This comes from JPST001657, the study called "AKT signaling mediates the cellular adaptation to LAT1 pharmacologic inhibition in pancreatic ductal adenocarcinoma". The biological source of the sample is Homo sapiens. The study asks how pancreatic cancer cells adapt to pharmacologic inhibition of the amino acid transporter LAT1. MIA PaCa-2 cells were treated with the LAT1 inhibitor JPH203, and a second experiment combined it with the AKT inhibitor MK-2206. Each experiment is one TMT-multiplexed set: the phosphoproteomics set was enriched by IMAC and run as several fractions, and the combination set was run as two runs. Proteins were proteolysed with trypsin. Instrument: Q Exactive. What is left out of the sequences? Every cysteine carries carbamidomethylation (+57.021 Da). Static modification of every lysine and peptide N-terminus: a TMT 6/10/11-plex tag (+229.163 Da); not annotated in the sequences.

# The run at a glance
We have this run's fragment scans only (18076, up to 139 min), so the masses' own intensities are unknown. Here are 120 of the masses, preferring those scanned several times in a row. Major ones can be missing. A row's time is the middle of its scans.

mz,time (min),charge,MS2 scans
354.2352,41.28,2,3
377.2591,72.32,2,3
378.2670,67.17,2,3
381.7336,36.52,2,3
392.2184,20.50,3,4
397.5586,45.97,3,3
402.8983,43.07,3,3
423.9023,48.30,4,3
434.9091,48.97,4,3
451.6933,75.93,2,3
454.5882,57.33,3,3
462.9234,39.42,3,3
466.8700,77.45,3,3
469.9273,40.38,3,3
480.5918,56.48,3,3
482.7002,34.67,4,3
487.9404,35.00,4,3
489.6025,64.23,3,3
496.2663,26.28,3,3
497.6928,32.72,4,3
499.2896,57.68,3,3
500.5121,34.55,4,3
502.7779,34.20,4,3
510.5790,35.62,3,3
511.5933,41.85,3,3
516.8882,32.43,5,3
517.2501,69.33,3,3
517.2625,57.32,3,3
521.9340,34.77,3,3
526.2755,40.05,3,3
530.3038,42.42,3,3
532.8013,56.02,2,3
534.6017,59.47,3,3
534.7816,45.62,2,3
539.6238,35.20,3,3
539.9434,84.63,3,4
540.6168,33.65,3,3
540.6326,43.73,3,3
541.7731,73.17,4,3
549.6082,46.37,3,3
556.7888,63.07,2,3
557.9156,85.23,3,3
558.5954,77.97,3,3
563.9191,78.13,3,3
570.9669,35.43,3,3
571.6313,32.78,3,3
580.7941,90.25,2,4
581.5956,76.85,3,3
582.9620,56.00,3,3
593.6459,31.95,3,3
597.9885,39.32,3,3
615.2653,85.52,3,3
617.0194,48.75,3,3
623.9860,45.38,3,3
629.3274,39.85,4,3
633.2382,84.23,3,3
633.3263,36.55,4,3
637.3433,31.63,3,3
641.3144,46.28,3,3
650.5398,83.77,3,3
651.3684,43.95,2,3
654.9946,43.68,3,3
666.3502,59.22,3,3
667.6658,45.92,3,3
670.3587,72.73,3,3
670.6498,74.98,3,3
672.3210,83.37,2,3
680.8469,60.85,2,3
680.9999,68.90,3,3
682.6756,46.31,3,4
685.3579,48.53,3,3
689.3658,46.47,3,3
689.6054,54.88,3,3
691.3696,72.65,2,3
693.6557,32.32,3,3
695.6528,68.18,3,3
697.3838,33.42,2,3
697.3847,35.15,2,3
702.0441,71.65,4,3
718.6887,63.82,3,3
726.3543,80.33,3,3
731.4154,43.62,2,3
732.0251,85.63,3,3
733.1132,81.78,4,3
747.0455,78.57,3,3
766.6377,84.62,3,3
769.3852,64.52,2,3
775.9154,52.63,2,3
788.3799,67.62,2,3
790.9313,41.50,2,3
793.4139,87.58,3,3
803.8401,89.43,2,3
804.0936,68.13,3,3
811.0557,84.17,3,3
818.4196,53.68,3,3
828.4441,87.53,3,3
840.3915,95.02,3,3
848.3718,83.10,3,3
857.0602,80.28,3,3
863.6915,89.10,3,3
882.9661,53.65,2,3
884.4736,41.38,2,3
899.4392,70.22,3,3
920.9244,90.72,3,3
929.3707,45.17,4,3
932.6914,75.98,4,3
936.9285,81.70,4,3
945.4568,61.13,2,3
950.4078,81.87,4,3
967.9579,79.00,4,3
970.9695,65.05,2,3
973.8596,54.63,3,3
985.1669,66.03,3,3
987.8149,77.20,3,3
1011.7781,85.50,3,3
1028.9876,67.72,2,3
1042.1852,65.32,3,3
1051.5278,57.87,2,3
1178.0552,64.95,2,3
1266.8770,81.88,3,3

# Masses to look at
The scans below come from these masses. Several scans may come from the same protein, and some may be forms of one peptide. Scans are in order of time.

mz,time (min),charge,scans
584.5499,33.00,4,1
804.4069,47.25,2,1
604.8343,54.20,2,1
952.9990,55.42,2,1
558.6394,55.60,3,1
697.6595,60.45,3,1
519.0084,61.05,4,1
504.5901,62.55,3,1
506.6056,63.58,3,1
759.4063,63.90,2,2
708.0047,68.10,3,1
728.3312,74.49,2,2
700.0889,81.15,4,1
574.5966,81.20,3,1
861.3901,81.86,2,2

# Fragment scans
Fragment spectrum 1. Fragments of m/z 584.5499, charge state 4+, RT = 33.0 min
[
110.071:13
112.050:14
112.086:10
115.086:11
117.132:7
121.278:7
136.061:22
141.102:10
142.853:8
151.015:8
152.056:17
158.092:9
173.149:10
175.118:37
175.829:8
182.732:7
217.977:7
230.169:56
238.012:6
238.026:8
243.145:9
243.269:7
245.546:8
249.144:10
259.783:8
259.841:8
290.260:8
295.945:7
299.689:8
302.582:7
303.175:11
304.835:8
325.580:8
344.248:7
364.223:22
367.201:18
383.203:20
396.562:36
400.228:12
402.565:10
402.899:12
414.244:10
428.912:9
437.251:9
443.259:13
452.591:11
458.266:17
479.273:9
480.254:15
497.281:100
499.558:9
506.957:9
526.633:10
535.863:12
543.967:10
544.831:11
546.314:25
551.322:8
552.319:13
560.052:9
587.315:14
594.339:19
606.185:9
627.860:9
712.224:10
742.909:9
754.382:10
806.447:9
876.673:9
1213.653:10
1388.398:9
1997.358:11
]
Marked peaks:
mz,ion
175.118,y1 +R
303.175,y2 +Q
400.228,y3 +P
497.281,y4 +P
249.144,y4 2+
754.382,y6 +QE
158.092,y1-NH3
383.203,y3-NH3
479.273,y4-H2O
480.254,y4-NH3
594.339,b6-H3PO4 2+
806.447,b10-H3PO4 2+
560.052,prec-H3PO4 4+
112.086,imm R-NH3
230.169,tag ion
Likeliest peptide: RSCQKS(ph)PAQQEPPQR
How sure: 85%
Not ruled out: RS(ph)CQKSPAQQEPPQR (10%)
Protein: AF4/FMR2 family member 1 (AFF1, P51825)

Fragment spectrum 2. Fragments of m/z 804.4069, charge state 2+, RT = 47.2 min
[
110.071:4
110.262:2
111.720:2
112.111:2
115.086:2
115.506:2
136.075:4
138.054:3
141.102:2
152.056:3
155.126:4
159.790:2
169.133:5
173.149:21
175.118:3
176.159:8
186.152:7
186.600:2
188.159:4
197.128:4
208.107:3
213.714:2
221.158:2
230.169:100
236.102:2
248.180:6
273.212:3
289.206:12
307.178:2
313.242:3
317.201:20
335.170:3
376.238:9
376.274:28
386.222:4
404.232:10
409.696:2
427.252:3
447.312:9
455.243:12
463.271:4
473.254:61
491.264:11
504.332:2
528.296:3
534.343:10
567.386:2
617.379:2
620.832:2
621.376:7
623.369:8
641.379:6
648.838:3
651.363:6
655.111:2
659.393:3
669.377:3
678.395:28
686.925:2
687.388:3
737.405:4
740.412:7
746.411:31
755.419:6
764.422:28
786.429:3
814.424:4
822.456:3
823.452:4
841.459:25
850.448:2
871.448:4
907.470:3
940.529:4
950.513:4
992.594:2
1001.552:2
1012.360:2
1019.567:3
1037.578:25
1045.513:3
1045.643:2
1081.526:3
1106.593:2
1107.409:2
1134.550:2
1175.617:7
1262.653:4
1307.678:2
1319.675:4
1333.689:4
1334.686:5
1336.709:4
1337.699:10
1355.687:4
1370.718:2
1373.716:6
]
Marked peaks:
mz,ion
376.274,y1 +K
447.312,y2 +A
534.343,y3 +S
621.376,y4 +S
678.395,y5 +G
841.459,y6 +Y
940.529,y7 +V
1037.578,y8 +P
317.201,b1 +S
404.232,b2 +S
823.452,y6-H2O
1019.567,y8-H2O
1106.593,y9-H3PO4
386.222,b2-H2O
473.254,b3-H3PO4
669.377,b5-H3PO4
1134.550,b10-H3PO4
289.206,a1
376.238,a2
755.419,prec-H3PO4 2+
136.075,imm Y
230.169,tag ion
Likeliest peptide: SSS(ph)PVYGSSAK
How sure: 99%
Protein: Paxillin (PXN, P49023)

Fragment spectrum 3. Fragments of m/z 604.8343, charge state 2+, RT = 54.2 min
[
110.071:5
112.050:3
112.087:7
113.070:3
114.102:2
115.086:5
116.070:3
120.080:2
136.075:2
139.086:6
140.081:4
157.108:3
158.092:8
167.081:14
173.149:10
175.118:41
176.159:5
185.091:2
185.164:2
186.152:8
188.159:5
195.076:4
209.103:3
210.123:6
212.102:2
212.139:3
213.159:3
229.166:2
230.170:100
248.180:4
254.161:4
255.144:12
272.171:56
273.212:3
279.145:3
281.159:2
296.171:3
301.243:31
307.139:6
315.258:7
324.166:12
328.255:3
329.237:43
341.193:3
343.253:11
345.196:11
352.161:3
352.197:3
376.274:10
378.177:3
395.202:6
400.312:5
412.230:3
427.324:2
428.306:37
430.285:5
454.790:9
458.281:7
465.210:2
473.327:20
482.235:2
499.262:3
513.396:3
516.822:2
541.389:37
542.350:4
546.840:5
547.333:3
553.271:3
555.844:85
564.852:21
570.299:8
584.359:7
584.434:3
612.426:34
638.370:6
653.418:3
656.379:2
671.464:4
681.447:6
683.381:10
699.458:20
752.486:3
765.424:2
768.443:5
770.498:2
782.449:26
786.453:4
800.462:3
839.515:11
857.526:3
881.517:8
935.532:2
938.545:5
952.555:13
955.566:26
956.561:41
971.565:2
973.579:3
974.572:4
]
Marked peaks:
mz,ion
175.118,y1 +R
272.171,y2 +P
329.237,b1 +V
428.306,b2 +V
541.389,b3 +L
612.426,b4 +A
699.458,b5 +S
770.498,b6 +A
157.108,y1-H2O
158.092,y1-NH3
254.161,y2-H2O
255.144,y2-NH3
341.193,y3-H3PO4
412.230,y4-H3PO4
499.262,y5-H3PO4
570.299,y6-H3PO4
683.381,y7-H3PO4
782.449,y8-H3PO4
681.447,b5-H2O
752.486,b6-H2O
839.515,b7-H3PO4
301.243,a1
400.312,a2
513.396,a3
584.434,a4
671.464,a5
555.844,prec-H3PO4 2+
185.164,internal VL-CO
213.159,internal VL
112.087,imm R-NH3
230.170,tag ion
Likeliest peptide: VVLASAS(ph)PR
How sure: 99%
Protein: Probable bifunctional dTTP/UTP pyrophosphatase/methyltransferase protein (ASMTL, O95671)

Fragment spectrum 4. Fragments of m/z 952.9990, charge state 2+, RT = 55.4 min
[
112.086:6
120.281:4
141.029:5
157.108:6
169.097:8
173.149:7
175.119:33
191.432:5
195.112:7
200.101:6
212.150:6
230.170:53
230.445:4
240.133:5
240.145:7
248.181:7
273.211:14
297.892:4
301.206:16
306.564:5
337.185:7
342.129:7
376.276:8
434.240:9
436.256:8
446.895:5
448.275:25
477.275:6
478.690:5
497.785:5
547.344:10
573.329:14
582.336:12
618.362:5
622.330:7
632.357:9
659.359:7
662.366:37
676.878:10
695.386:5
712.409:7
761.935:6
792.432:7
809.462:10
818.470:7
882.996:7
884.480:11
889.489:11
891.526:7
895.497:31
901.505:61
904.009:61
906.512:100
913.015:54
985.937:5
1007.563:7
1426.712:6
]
Marked peaks:
mz,ion
175.119,y1 +R
712.409,y7
809.462,y8 +P
906.512,y9 +P
301.206,b1 +A
448.275,b2 +F
547.344,b3 +V
662.366,b4 +D
818.470,b5 +R
157.108,y1-H2O
695.386,y7-NH3
792.432,y8-NH3
889.489,y9-NH3
573.329,y11-H3PO4 2+
901.505,b6-H3PO4
632.357,b10-H3PO4 2+
273.211,a1
904.009,prec-H3PO4 2+
169.097,internal PA
195.112,internal PP
200.101,internal AQ
240.133,internal PAA
337.185,internal PPAA
434.240,internal PPPAA
436.256,internal PPAAV
112.086,imm R-NH3
230.170,tag ion
Likeliest peptide: AFVDRT(ph)PPPAAVAQR
How sure: 99%
Protein: Tight junction-associated protein 1 (TJAP1, Q5JTD0)

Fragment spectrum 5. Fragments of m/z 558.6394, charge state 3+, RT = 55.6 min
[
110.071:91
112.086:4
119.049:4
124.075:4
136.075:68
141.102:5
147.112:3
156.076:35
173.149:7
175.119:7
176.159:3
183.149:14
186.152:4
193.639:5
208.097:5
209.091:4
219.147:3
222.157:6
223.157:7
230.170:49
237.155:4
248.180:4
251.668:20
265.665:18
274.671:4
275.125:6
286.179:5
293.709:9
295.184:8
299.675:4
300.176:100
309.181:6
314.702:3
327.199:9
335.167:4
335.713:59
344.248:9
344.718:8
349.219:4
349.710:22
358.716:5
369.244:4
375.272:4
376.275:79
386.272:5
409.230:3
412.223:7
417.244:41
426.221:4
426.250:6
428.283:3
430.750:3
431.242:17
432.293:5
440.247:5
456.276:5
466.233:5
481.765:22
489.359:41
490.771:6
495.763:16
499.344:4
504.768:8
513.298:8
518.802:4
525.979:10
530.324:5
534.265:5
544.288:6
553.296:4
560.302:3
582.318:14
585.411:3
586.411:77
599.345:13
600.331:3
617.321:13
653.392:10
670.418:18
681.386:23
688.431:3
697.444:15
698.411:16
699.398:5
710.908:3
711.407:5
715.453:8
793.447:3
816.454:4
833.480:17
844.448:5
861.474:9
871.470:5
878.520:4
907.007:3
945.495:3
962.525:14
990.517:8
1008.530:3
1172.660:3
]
Marked peaks:
mz,ion
376.275,y1 +K
489.359,y2 +L
586.411,y3 +P
293.709,y3 2+
715.453,y4 +E
878.520,y5 +Y
386.272,b1 +R
193.639,b1 2+
237.155,b2 2+ +S
530.324,b3 +G
265.665,b3 2+
697.444,y4-H2O
456.276,b2-NH3
513.298,b3-NH3
599.345,b4-H3PO4
300.176,b4-H3PO4 2+
698.411,b5-H3PO4
349.710,b5-H3PO4 2+
861.474,b6-H3PO4
431.242,b6-H3PO4 2+
990.517,b7-H3PO4
495.763,b7-H3PO4 2+
544.288,b8-H3PO4 2+
525.979,prec-H3PO4 3+
112.086,imm R-NH3
136.075,imm Y
230.170,tag ion
Likeliest peptide: RSGS(ph)VYEPLK
How sure: 99%
Protein: Phosphorylase b kinase regulatory subunit beta (PHKB, Q93100)

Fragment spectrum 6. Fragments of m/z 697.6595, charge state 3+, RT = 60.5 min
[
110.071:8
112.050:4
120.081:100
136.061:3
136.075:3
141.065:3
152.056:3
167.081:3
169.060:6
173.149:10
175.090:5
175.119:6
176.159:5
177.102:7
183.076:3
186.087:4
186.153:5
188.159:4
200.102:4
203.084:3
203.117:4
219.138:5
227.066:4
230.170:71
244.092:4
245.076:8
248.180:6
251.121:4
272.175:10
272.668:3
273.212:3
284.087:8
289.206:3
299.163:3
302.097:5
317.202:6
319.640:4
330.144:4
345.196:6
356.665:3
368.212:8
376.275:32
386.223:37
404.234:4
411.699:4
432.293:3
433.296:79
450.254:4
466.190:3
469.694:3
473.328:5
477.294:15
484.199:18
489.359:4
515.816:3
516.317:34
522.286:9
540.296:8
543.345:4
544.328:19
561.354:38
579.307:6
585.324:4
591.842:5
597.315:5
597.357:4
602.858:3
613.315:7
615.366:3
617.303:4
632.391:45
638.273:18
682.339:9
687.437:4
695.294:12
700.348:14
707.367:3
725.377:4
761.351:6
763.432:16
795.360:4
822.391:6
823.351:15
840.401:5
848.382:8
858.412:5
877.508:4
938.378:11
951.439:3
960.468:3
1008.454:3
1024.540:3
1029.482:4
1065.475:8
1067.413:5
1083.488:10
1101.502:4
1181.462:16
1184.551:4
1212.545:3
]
Marked peaks:
mz,ion
376.275,y1 +K
433.296,y2 +G
561.354,y3 +Q
632.391,y4 +A
763.432,y5 +M
1024.540,y8 +GGF
317.202,b1 +S
484.199,b2 +S(ph)
638.273,b4 +PG
695.294,b5 +G
823.351,b6 +Q
938.378,b7 +D
1067.413,b8 +E
1181.462,b10 +GG
543.345,y3-H2O
544.328,y3-NH3
272.668,y3-NH3 2+
615.366,y4-NH3
386.223,b2-H3PO4
466.190,b2-H2O
540.296,b4-H3PO4
597.315,b5-H3PO4
725.377,b6-H3PO4
840.401,b7-H3PO4
1083.488,b10-H3PO4
289.206,a1
795.360,a6
175.090,internal MA-CO
186.087,internal GQ
200.102,internal AQ
203.084,internal MA
227.066,internal DE-H2O
244.092,internal QD
245.076,internal DE
284.087,internal DEG-H2O
302.097,internal DEG
120.081,imm F
230.170,tag ion
Likeliest peptide: SS(ph)PGGQDEGGFMAQGK
How sure: 98%
Protein: Paxillin (PXN, P49023)

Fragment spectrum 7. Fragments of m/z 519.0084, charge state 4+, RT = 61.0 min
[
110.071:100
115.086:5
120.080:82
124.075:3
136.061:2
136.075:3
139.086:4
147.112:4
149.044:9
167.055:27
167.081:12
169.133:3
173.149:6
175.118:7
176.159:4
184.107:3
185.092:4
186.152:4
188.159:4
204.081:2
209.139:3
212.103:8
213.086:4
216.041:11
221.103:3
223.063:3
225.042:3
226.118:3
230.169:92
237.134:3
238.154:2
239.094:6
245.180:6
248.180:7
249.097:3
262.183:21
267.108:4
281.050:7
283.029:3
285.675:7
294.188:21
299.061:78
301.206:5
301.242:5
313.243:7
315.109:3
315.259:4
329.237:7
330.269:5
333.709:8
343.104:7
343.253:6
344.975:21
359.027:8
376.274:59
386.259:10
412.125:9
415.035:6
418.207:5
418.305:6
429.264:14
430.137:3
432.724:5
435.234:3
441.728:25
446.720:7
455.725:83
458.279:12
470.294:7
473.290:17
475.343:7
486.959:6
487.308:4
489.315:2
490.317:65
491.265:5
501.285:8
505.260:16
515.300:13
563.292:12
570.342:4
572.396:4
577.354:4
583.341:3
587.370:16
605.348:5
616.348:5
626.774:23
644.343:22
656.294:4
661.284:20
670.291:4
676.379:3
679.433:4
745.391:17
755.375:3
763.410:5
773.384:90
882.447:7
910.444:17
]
Marked peaks:
mz,ion
376.274,y1 +K
490.317,y2 +N
587.370,y3 +P
294.188,y3 2+
329.237,b1 +V
386.259,b2 +G
515.300,b3 +E
644.343,b4 +E
773.384,b5 +E
910.444,b6 +H
455.725,b6 2+
505.260,b7 2+ +V
626.774,b8 2+ +Y(ph)
670.291,b9 2+ +S
473.290,y2-NH3
570.342,y3-NH3
285.675,y3-NH3 2+
755.375,b5-H2O
446.720,b6-H2O 2+
661.284,b9-H2O 2+
301.242,a1
487.308,a3
616.348,a4
745.391,a5
882.447,a6
184.107,internal PN-CO
209.139,internal HV-CO
212.103,internal PN
237.134,internal HV
249.097,internal EH-H2O
267.108,internal EH
315.109,internal VY(ph)-CO
343.104,internal VY(ph)
412.125,internal VY(ph)S-H2O
430.137,internal VY(ph)S
110.071,imm H
120.080,imm F
136.075,imm Y
216.041,imm Y(ph)
230.169,tag ion
Likeliest peptide: VGEEEHVY(ph)SFPNK
How sure: 95%
Protein: Paxillin (PXN, P49023)

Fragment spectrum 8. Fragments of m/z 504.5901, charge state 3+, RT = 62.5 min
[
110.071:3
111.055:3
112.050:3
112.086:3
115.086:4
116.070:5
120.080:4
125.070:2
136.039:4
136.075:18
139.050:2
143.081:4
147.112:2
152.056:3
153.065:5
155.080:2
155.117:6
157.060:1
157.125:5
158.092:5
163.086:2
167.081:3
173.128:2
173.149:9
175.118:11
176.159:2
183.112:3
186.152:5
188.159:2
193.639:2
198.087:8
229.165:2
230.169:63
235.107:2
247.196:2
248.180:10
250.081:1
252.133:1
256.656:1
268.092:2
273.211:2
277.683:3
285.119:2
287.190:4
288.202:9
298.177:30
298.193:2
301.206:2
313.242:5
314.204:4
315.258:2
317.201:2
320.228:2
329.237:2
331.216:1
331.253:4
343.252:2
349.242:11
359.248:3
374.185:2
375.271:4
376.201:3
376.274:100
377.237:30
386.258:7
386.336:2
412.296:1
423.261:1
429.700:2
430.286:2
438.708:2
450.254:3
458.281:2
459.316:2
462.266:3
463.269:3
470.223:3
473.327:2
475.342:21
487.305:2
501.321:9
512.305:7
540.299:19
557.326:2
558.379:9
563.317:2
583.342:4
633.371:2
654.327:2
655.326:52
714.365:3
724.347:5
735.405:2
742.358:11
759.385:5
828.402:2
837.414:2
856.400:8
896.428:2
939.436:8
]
Marked peaks:
mz,ion
376.274,y1 +K
475.342,y2 +V
377.237,b1 +F
540.299,b2 +Y
655.326,b3 +D
742.358,b4 +S
856.400,b5 +N
359.248,y1-NH3
558.379,y3-H3PO4
724.347,b4-H2O
939.436,b6-H3PO4
349.242,a1
512.305,a2
714.365,a4
828.402,a5
120.080,imm F
136.075,imm Y
230.169,tag ion
Likeliest peptide: FYDSNT(ph)VK
How sure: 99%
Protein: Serine/threonine-protein kinase PAK 2 (PAK2, Q13177)

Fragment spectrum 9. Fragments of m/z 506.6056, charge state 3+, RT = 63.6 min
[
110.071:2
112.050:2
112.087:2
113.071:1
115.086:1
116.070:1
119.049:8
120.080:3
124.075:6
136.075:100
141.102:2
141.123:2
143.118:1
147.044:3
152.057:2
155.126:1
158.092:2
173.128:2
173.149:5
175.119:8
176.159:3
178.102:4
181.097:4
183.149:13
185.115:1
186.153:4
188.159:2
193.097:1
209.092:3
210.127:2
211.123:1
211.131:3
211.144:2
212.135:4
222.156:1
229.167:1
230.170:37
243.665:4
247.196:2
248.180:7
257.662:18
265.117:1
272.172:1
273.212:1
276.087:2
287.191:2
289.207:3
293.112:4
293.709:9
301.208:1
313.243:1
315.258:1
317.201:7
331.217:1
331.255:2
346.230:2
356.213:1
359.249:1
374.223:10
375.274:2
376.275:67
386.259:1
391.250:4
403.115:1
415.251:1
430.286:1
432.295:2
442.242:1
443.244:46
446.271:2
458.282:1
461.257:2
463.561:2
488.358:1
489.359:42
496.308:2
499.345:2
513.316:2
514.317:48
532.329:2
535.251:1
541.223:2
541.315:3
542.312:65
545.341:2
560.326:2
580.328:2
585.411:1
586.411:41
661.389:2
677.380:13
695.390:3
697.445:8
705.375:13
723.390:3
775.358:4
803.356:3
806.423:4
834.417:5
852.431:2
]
Compared with scan 5, this peptide measures about 156.10 Da lighter. Recurring here: scan 5's y1, y2, y3 and y3 2+. Shifted by that mass: scan 5's b3 to 374.223 (b2 here).
Marked peaks:
mz,ion
376.275,y1 +K
489.359,y2 +L
586.411,y3 +P
293.709,y3 2+
317.201,b1 +S
374.223,b2 +G
541.223,b3 +S(ph)
803.356,b5 +VY
359.249,y1-NH3
697.445,y4-H2O
356.213,b2-H2O
443.244,b3-H3PO4
542.312,b4-H3PO4
705.375,b5-H3PO4
834.417,b6-H3PO4
289.207,a1
346.230,a2
775.358,a5
183.149,internal PL-CO
211.144,internal PL
265.117,internal YE-CO
293.112,internal YE
136.075,imm Y
230.170,tag ion
Likeliest peptide: SGS(ph)VYEPLK
How sure: 99%
Protein: Phosphorylase b kinase regulatory subunit beta (PHKB, Q93100)

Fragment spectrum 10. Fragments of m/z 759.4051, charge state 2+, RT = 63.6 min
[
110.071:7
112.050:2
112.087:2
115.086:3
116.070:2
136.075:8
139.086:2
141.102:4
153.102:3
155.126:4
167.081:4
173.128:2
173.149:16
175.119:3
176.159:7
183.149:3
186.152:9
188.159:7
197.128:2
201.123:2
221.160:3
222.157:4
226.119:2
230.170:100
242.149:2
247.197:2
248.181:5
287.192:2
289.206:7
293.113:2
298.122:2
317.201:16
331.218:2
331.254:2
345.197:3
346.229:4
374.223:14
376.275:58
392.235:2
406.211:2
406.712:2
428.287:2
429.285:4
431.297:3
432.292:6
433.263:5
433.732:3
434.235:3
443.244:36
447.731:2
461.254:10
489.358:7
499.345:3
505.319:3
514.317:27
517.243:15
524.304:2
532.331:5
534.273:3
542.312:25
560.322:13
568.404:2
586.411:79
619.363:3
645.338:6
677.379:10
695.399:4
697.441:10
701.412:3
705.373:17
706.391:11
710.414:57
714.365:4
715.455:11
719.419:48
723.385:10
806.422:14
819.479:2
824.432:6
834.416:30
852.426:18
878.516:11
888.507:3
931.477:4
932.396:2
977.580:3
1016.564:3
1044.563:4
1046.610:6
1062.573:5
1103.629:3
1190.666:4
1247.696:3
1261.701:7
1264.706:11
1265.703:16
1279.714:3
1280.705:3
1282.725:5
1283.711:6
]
The same neutral mass as scan 9, in a different charge state and at about the same time. Shared peaks include that scan's b1, b2, y1, y2 and y3.
Marked peaks:
mz,ion
376.275,y1 +K
489.358,y2 +L
586.411,y3 +P
715.455,y4 +E
878.516,y5 +Y
977.580,y6 +V
317.201,b1 +S
374.223,b2 +G
932.396,b6
568.404,y3-H2O
697.441,y4-H2O
1046.610,y7-H3PO4
1103.629,y8-H3PO4
443.244,b3-H3PO4
542.312,b4-H3PO4
705.373,b5-H3PO4
834.416,b6-H3PO4
931.477,b7-H3PO4
1044.563,b8-H3PO4
289.206,a1
346.229,a2
710.414,prec-H3PO4 2+
293.113,internal YE
136.075,imm Y
230.170,tag ion
Likeliest peptide: SGS(ph)VYEPLK
How sure: 99%
Protein: Phosphorylase b kinase regulatory subunit beta (PHKB, Q93100)

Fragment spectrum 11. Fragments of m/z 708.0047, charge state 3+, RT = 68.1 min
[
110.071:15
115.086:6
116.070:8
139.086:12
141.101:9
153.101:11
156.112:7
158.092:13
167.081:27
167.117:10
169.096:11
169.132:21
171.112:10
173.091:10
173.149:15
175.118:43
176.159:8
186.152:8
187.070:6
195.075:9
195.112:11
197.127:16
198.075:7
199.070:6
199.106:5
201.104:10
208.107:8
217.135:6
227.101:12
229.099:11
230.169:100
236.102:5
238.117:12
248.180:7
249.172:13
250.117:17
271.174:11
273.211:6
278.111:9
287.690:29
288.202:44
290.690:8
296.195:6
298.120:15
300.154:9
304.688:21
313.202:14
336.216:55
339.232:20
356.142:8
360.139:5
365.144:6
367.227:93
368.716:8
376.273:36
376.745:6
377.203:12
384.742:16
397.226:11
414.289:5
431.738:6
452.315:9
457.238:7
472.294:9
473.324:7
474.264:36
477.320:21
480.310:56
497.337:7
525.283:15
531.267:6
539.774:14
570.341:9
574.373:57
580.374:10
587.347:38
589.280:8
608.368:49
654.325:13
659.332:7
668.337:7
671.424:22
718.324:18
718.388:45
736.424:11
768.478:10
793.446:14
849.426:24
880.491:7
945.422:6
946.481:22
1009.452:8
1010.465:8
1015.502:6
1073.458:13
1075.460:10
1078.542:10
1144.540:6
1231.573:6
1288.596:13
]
Marked peaks:
mz,ion
175.118,y1 +R
288.202,y2 +L
474.264,y4 +GE
587.347,y5 +I
718.388,y6 +M
849.426,y7 +M
946.481,y8 +P
367.227,b1 +H
480.310,b2 +L
608.368,b3 +Q
304.688,b3 2+
736.424,b4 +Q
368.716,b4 2+
793.446,b5 +G
397.226,b5 2+
158.092,y1-NH3
271.174,y2-NH3
457.238,y4-NH3
1015.502,y9-H3PO4
1144.540,y10-H3PO4
1231.573,y11-H3PO4
1288.596,y12-H3PO4
431.738,b6-H2O 2+
1078.542,b8-H3PO4
539.774,b8-H3PO4 2+
339.232,a1
452.315,a2
580.374,a3
171.112,internal IG
187.070,internal GE
201.104,internal PM-CO
229.099,internal PM
300.154,internal IGE
360.139,internal PMM
110.071,imm H
230.169,tag ion
Likeliest peptide: HLQQGSES(ph)PMMIGELR
How sure: 75%
Not ruled out: HLQQGS(ph)ESPMMIGELR (25%)
Protein: Ubiquitin carboxyl-terminal hydrolase 24 (USP24, Q9UPU5)

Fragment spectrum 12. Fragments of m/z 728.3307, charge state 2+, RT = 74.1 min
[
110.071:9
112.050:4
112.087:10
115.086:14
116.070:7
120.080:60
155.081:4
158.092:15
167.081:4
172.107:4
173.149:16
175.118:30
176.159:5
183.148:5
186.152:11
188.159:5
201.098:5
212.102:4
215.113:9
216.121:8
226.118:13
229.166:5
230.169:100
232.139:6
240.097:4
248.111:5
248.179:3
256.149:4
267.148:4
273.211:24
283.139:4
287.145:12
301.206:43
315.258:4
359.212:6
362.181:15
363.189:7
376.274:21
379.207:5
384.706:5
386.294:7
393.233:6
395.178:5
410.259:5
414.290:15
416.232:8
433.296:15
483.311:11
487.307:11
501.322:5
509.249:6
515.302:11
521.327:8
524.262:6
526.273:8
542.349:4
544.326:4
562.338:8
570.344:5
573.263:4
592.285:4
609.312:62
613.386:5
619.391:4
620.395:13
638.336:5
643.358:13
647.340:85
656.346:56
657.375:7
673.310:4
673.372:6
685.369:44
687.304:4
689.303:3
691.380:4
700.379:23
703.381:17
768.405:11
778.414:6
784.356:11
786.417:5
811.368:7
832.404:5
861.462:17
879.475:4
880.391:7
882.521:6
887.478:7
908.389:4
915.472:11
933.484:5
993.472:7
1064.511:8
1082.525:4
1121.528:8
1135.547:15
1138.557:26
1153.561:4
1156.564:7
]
Marked peaks:
mz,ion
175.118,y1 +R
232.139,y2 +G
379.207,y3 +F
526.273,y4 +F
673.310,y5 +M(ox)
301.206,b1 +A
414.290,b2 +I
501.322,b3 +S
158.092,y1-NH3
215.113,y2-NH3
362.181,y3-NH3
509.249,y4-NH3
609.312,y5-CH4SO
483.311,b3-H2O
570.344,b4-H3PO4
685.369,b5-H3PO4
832.404,b6-H3PO4
273.211,a1
386.294,a2
112.087,imm R-NH3
120.080,imm F
230.169,tag ion
Likeliest peptide: AISS(ph)DM(ox)FFGR
How sure: 95%
Not ruled out: AIS(ph)SDM(ox)FFGR (5%)
Protein: ADP-ribosylation factor GTPase-activating protein 2 (ARFGAP2, Q8N6H7)

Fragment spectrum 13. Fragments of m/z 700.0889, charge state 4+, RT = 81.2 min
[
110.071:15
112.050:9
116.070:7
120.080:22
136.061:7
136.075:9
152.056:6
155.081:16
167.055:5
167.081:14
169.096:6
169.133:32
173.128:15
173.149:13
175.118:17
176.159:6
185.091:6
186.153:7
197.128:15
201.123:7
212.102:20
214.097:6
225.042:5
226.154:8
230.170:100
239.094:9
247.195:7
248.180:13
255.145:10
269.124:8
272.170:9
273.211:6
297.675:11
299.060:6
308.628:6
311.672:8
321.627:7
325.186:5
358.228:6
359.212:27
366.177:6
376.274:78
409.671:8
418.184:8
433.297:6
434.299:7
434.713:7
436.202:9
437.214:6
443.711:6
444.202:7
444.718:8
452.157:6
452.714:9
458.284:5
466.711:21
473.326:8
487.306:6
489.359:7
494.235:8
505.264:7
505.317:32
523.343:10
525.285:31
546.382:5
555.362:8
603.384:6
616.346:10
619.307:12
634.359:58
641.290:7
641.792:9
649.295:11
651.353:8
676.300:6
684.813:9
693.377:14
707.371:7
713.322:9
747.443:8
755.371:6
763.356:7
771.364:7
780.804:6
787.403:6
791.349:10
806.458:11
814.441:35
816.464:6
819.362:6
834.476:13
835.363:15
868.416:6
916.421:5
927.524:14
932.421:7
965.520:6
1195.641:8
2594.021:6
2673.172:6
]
Marked peaks:
mz,ion
376.274,y1 +K
505.317,y2 +E
634.359,y3 +E
747.443,y4 +I
834.476,y5 +S
965.520,y6 +M
358.228,b1 +Q
505.264,b2 +M(ox)
619.307,b3 +N
487.306,y2-H2O
616.346,y3-H2O
816.464,y5-H2O
693.377,y11-NH3 2+
835.363,b5-H3PO4
932.421,b6-H3PO4
269.124,internal PGN
325.186,internal AGPV
366.177,internal PPGN
437.214,internal PPGNA
494.235,internal PPGNAG
230.170,tag ion
Likeliest peptide: QM(ox)NM(ox)S(ph)PPPGNAGPVIMSIEEK
How sure: 99%
Protein: Polyadenylate-binding protein 2 (PABPN1, Q86U42) (or a close relative)

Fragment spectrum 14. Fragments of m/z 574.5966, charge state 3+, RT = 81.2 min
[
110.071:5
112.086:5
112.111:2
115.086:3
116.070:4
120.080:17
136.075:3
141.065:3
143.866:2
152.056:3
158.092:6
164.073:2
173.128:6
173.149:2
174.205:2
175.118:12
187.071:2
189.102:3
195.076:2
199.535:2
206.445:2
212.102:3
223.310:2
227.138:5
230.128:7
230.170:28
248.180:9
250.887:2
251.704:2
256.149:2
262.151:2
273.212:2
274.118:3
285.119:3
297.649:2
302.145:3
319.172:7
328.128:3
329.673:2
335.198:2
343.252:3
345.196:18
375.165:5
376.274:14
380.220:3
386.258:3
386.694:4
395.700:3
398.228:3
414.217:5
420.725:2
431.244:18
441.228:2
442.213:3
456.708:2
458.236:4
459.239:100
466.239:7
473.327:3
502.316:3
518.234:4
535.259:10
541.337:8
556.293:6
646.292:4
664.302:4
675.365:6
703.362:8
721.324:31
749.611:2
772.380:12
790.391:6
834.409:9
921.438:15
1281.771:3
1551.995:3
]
Marked peaks:
mz,ion
175.118,y1 +R
262.151,y2 +S
319.172,y3 +G
466.239,y4 +F
345.196,b1 +D
459.239,b2 +N
556.293,b3 +P
703.362,b4 +F
790.391,b5 +S
158.092,y1-NH3
302.145,y3-NH3
535.259,y5-H3PO4
664.302,y6-H3PO4
721.324,y7-H3PO4
834.409,y8-H3PO4
921.438,y9-H3PO4
441.228,b2-H2O
442.213,b2-NH3
772.380,b5-H2O
431.244,a2
675.365,a4
187.071,internal GE
212.102,internal NP
112.086,imm R-NH3
120.080,imm F
230.170,tag ion
Likeliest peptide: DNPFSLGES(ph)FGSR
How sure: 99%
Protein: ADP-ribosylation factor GTPase-activating protein 2 (ARFGAP2, Q8N6H7)

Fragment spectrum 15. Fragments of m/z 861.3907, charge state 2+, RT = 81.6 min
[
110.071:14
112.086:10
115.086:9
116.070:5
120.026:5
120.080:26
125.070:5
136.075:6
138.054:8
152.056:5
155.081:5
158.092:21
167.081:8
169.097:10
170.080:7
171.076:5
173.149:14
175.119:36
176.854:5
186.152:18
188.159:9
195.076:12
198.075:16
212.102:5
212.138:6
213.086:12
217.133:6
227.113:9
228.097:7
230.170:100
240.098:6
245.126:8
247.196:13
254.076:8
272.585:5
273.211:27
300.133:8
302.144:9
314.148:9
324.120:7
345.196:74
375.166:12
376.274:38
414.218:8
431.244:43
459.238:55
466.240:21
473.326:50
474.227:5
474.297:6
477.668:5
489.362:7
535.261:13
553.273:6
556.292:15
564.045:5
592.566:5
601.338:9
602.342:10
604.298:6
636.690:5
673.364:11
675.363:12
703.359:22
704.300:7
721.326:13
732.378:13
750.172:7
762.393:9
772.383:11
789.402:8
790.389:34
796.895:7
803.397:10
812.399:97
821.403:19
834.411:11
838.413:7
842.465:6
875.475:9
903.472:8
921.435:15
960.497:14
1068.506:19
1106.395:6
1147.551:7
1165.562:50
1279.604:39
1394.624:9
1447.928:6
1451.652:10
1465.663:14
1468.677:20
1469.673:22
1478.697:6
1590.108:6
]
The same neutral mass as scan 14, in a different charge state and at about the same time. The peaks in common include scan 14's b1, b2, b3, b4, b5, y1 and y4.
Marked peaks:
mz,ion
175.119,y1 +R
466.240,y4 +FGS
345.196,b1 +D
459.238,b2 +N
556.292,b3 +P
703.359,b4 +F
790.389,b5 +S
903.472,b6 +L
960.497,b7 +G
158.092,y1-NH3
245.126,y2-NH3
302.144,y3-NH3
535.261,y5-H3PO4
721.326,y7-H3PO4
834.411,y8-H3PO4
921.435,y9-H3PO4
1068.506,y10-H3PO4
1165.562,y11-H3PO4
1279.604,y12-H3PO4
772.383,b5-H2O
431.244,a2
675.363,a4
762.393,a5
875.475,a6
812.399,prec-H3PO4 2+
212.102,internal NP
112.086,imm R-NH3
120.080,imm F
230.170,tag ion
Likeliest peptide: DNPFSLGES(ph)FGSR
How sure: 99%
Protein: ADP-ribosylation factor GTPase-activating protein 2 (ARFGAP2, Q8N6H7)

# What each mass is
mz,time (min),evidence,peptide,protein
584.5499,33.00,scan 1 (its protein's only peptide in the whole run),RSCQKS(ph)PAQQEPPQR (site uncertain),AFF1 (rests on one peptide)
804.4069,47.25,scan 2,SSS(ph)PVYGSSAK,PXN
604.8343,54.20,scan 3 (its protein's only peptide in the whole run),VVLASAS(ph)PR,ASMTL (rests on one peptide)
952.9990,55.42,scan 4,AFVDRT(ph)PPPAAVAQR,TJAP1
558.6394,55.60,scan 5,RSGS(ph)VYEPLK,PHKB
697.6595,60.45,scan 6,SS(ph)PGGQDEGGFMAQGK,PXN
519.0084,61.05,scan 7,VGEEEHVY(ph)SFPNK,PXN
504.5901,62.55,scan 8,FYDSNT(ph)VK,PAK2
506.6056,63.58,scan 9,SGS(ph)VYEPLK,PHKB
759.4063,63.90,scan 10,SGS(ph)VYEPLK,PHKB
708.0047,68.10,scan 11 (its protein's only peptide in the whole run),HLQQGSES(ph)PMMIGELR (site uncertain),USP24 (rests on one peptide)
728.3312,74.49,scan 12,AISS(ph)DM(ox)FFGR (site uncertain),ARFGAP2
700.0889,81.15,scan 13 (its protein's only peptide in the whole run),QM(ox)NM(ox)S(ph)PPPGNAGPVIMSIEEK,PABPN1 (or a close relative) (rests on one peptide)
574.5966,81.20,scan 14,DNPFSLGES(ph)FGSR,ARFGAP2
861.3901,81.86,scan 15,DNPFSLGES(ph)FGSR,ARFGAP2

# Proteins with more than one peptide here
- Scans 2, 6 and 7: 3 peptides of Paxillin (PXN, P49023). These scans cover residues 83-93, 111-123 and 302-317 of its 591 residues.
- Scans 5, 9 and 10: 2 peptides of Phosphorylase b kinase regulatory subunit beta (PHKB, Q93100). These scans cover residues 24-33 of its 1093 residues.
- Scans 12, 14 and 15: 2 peptides of ADP-ribosylation factor GTPase-activating protein 2 (ARFGAP2, Q8N6H7). These scans cover residues 360-372 and 430-439 of its 521 residues.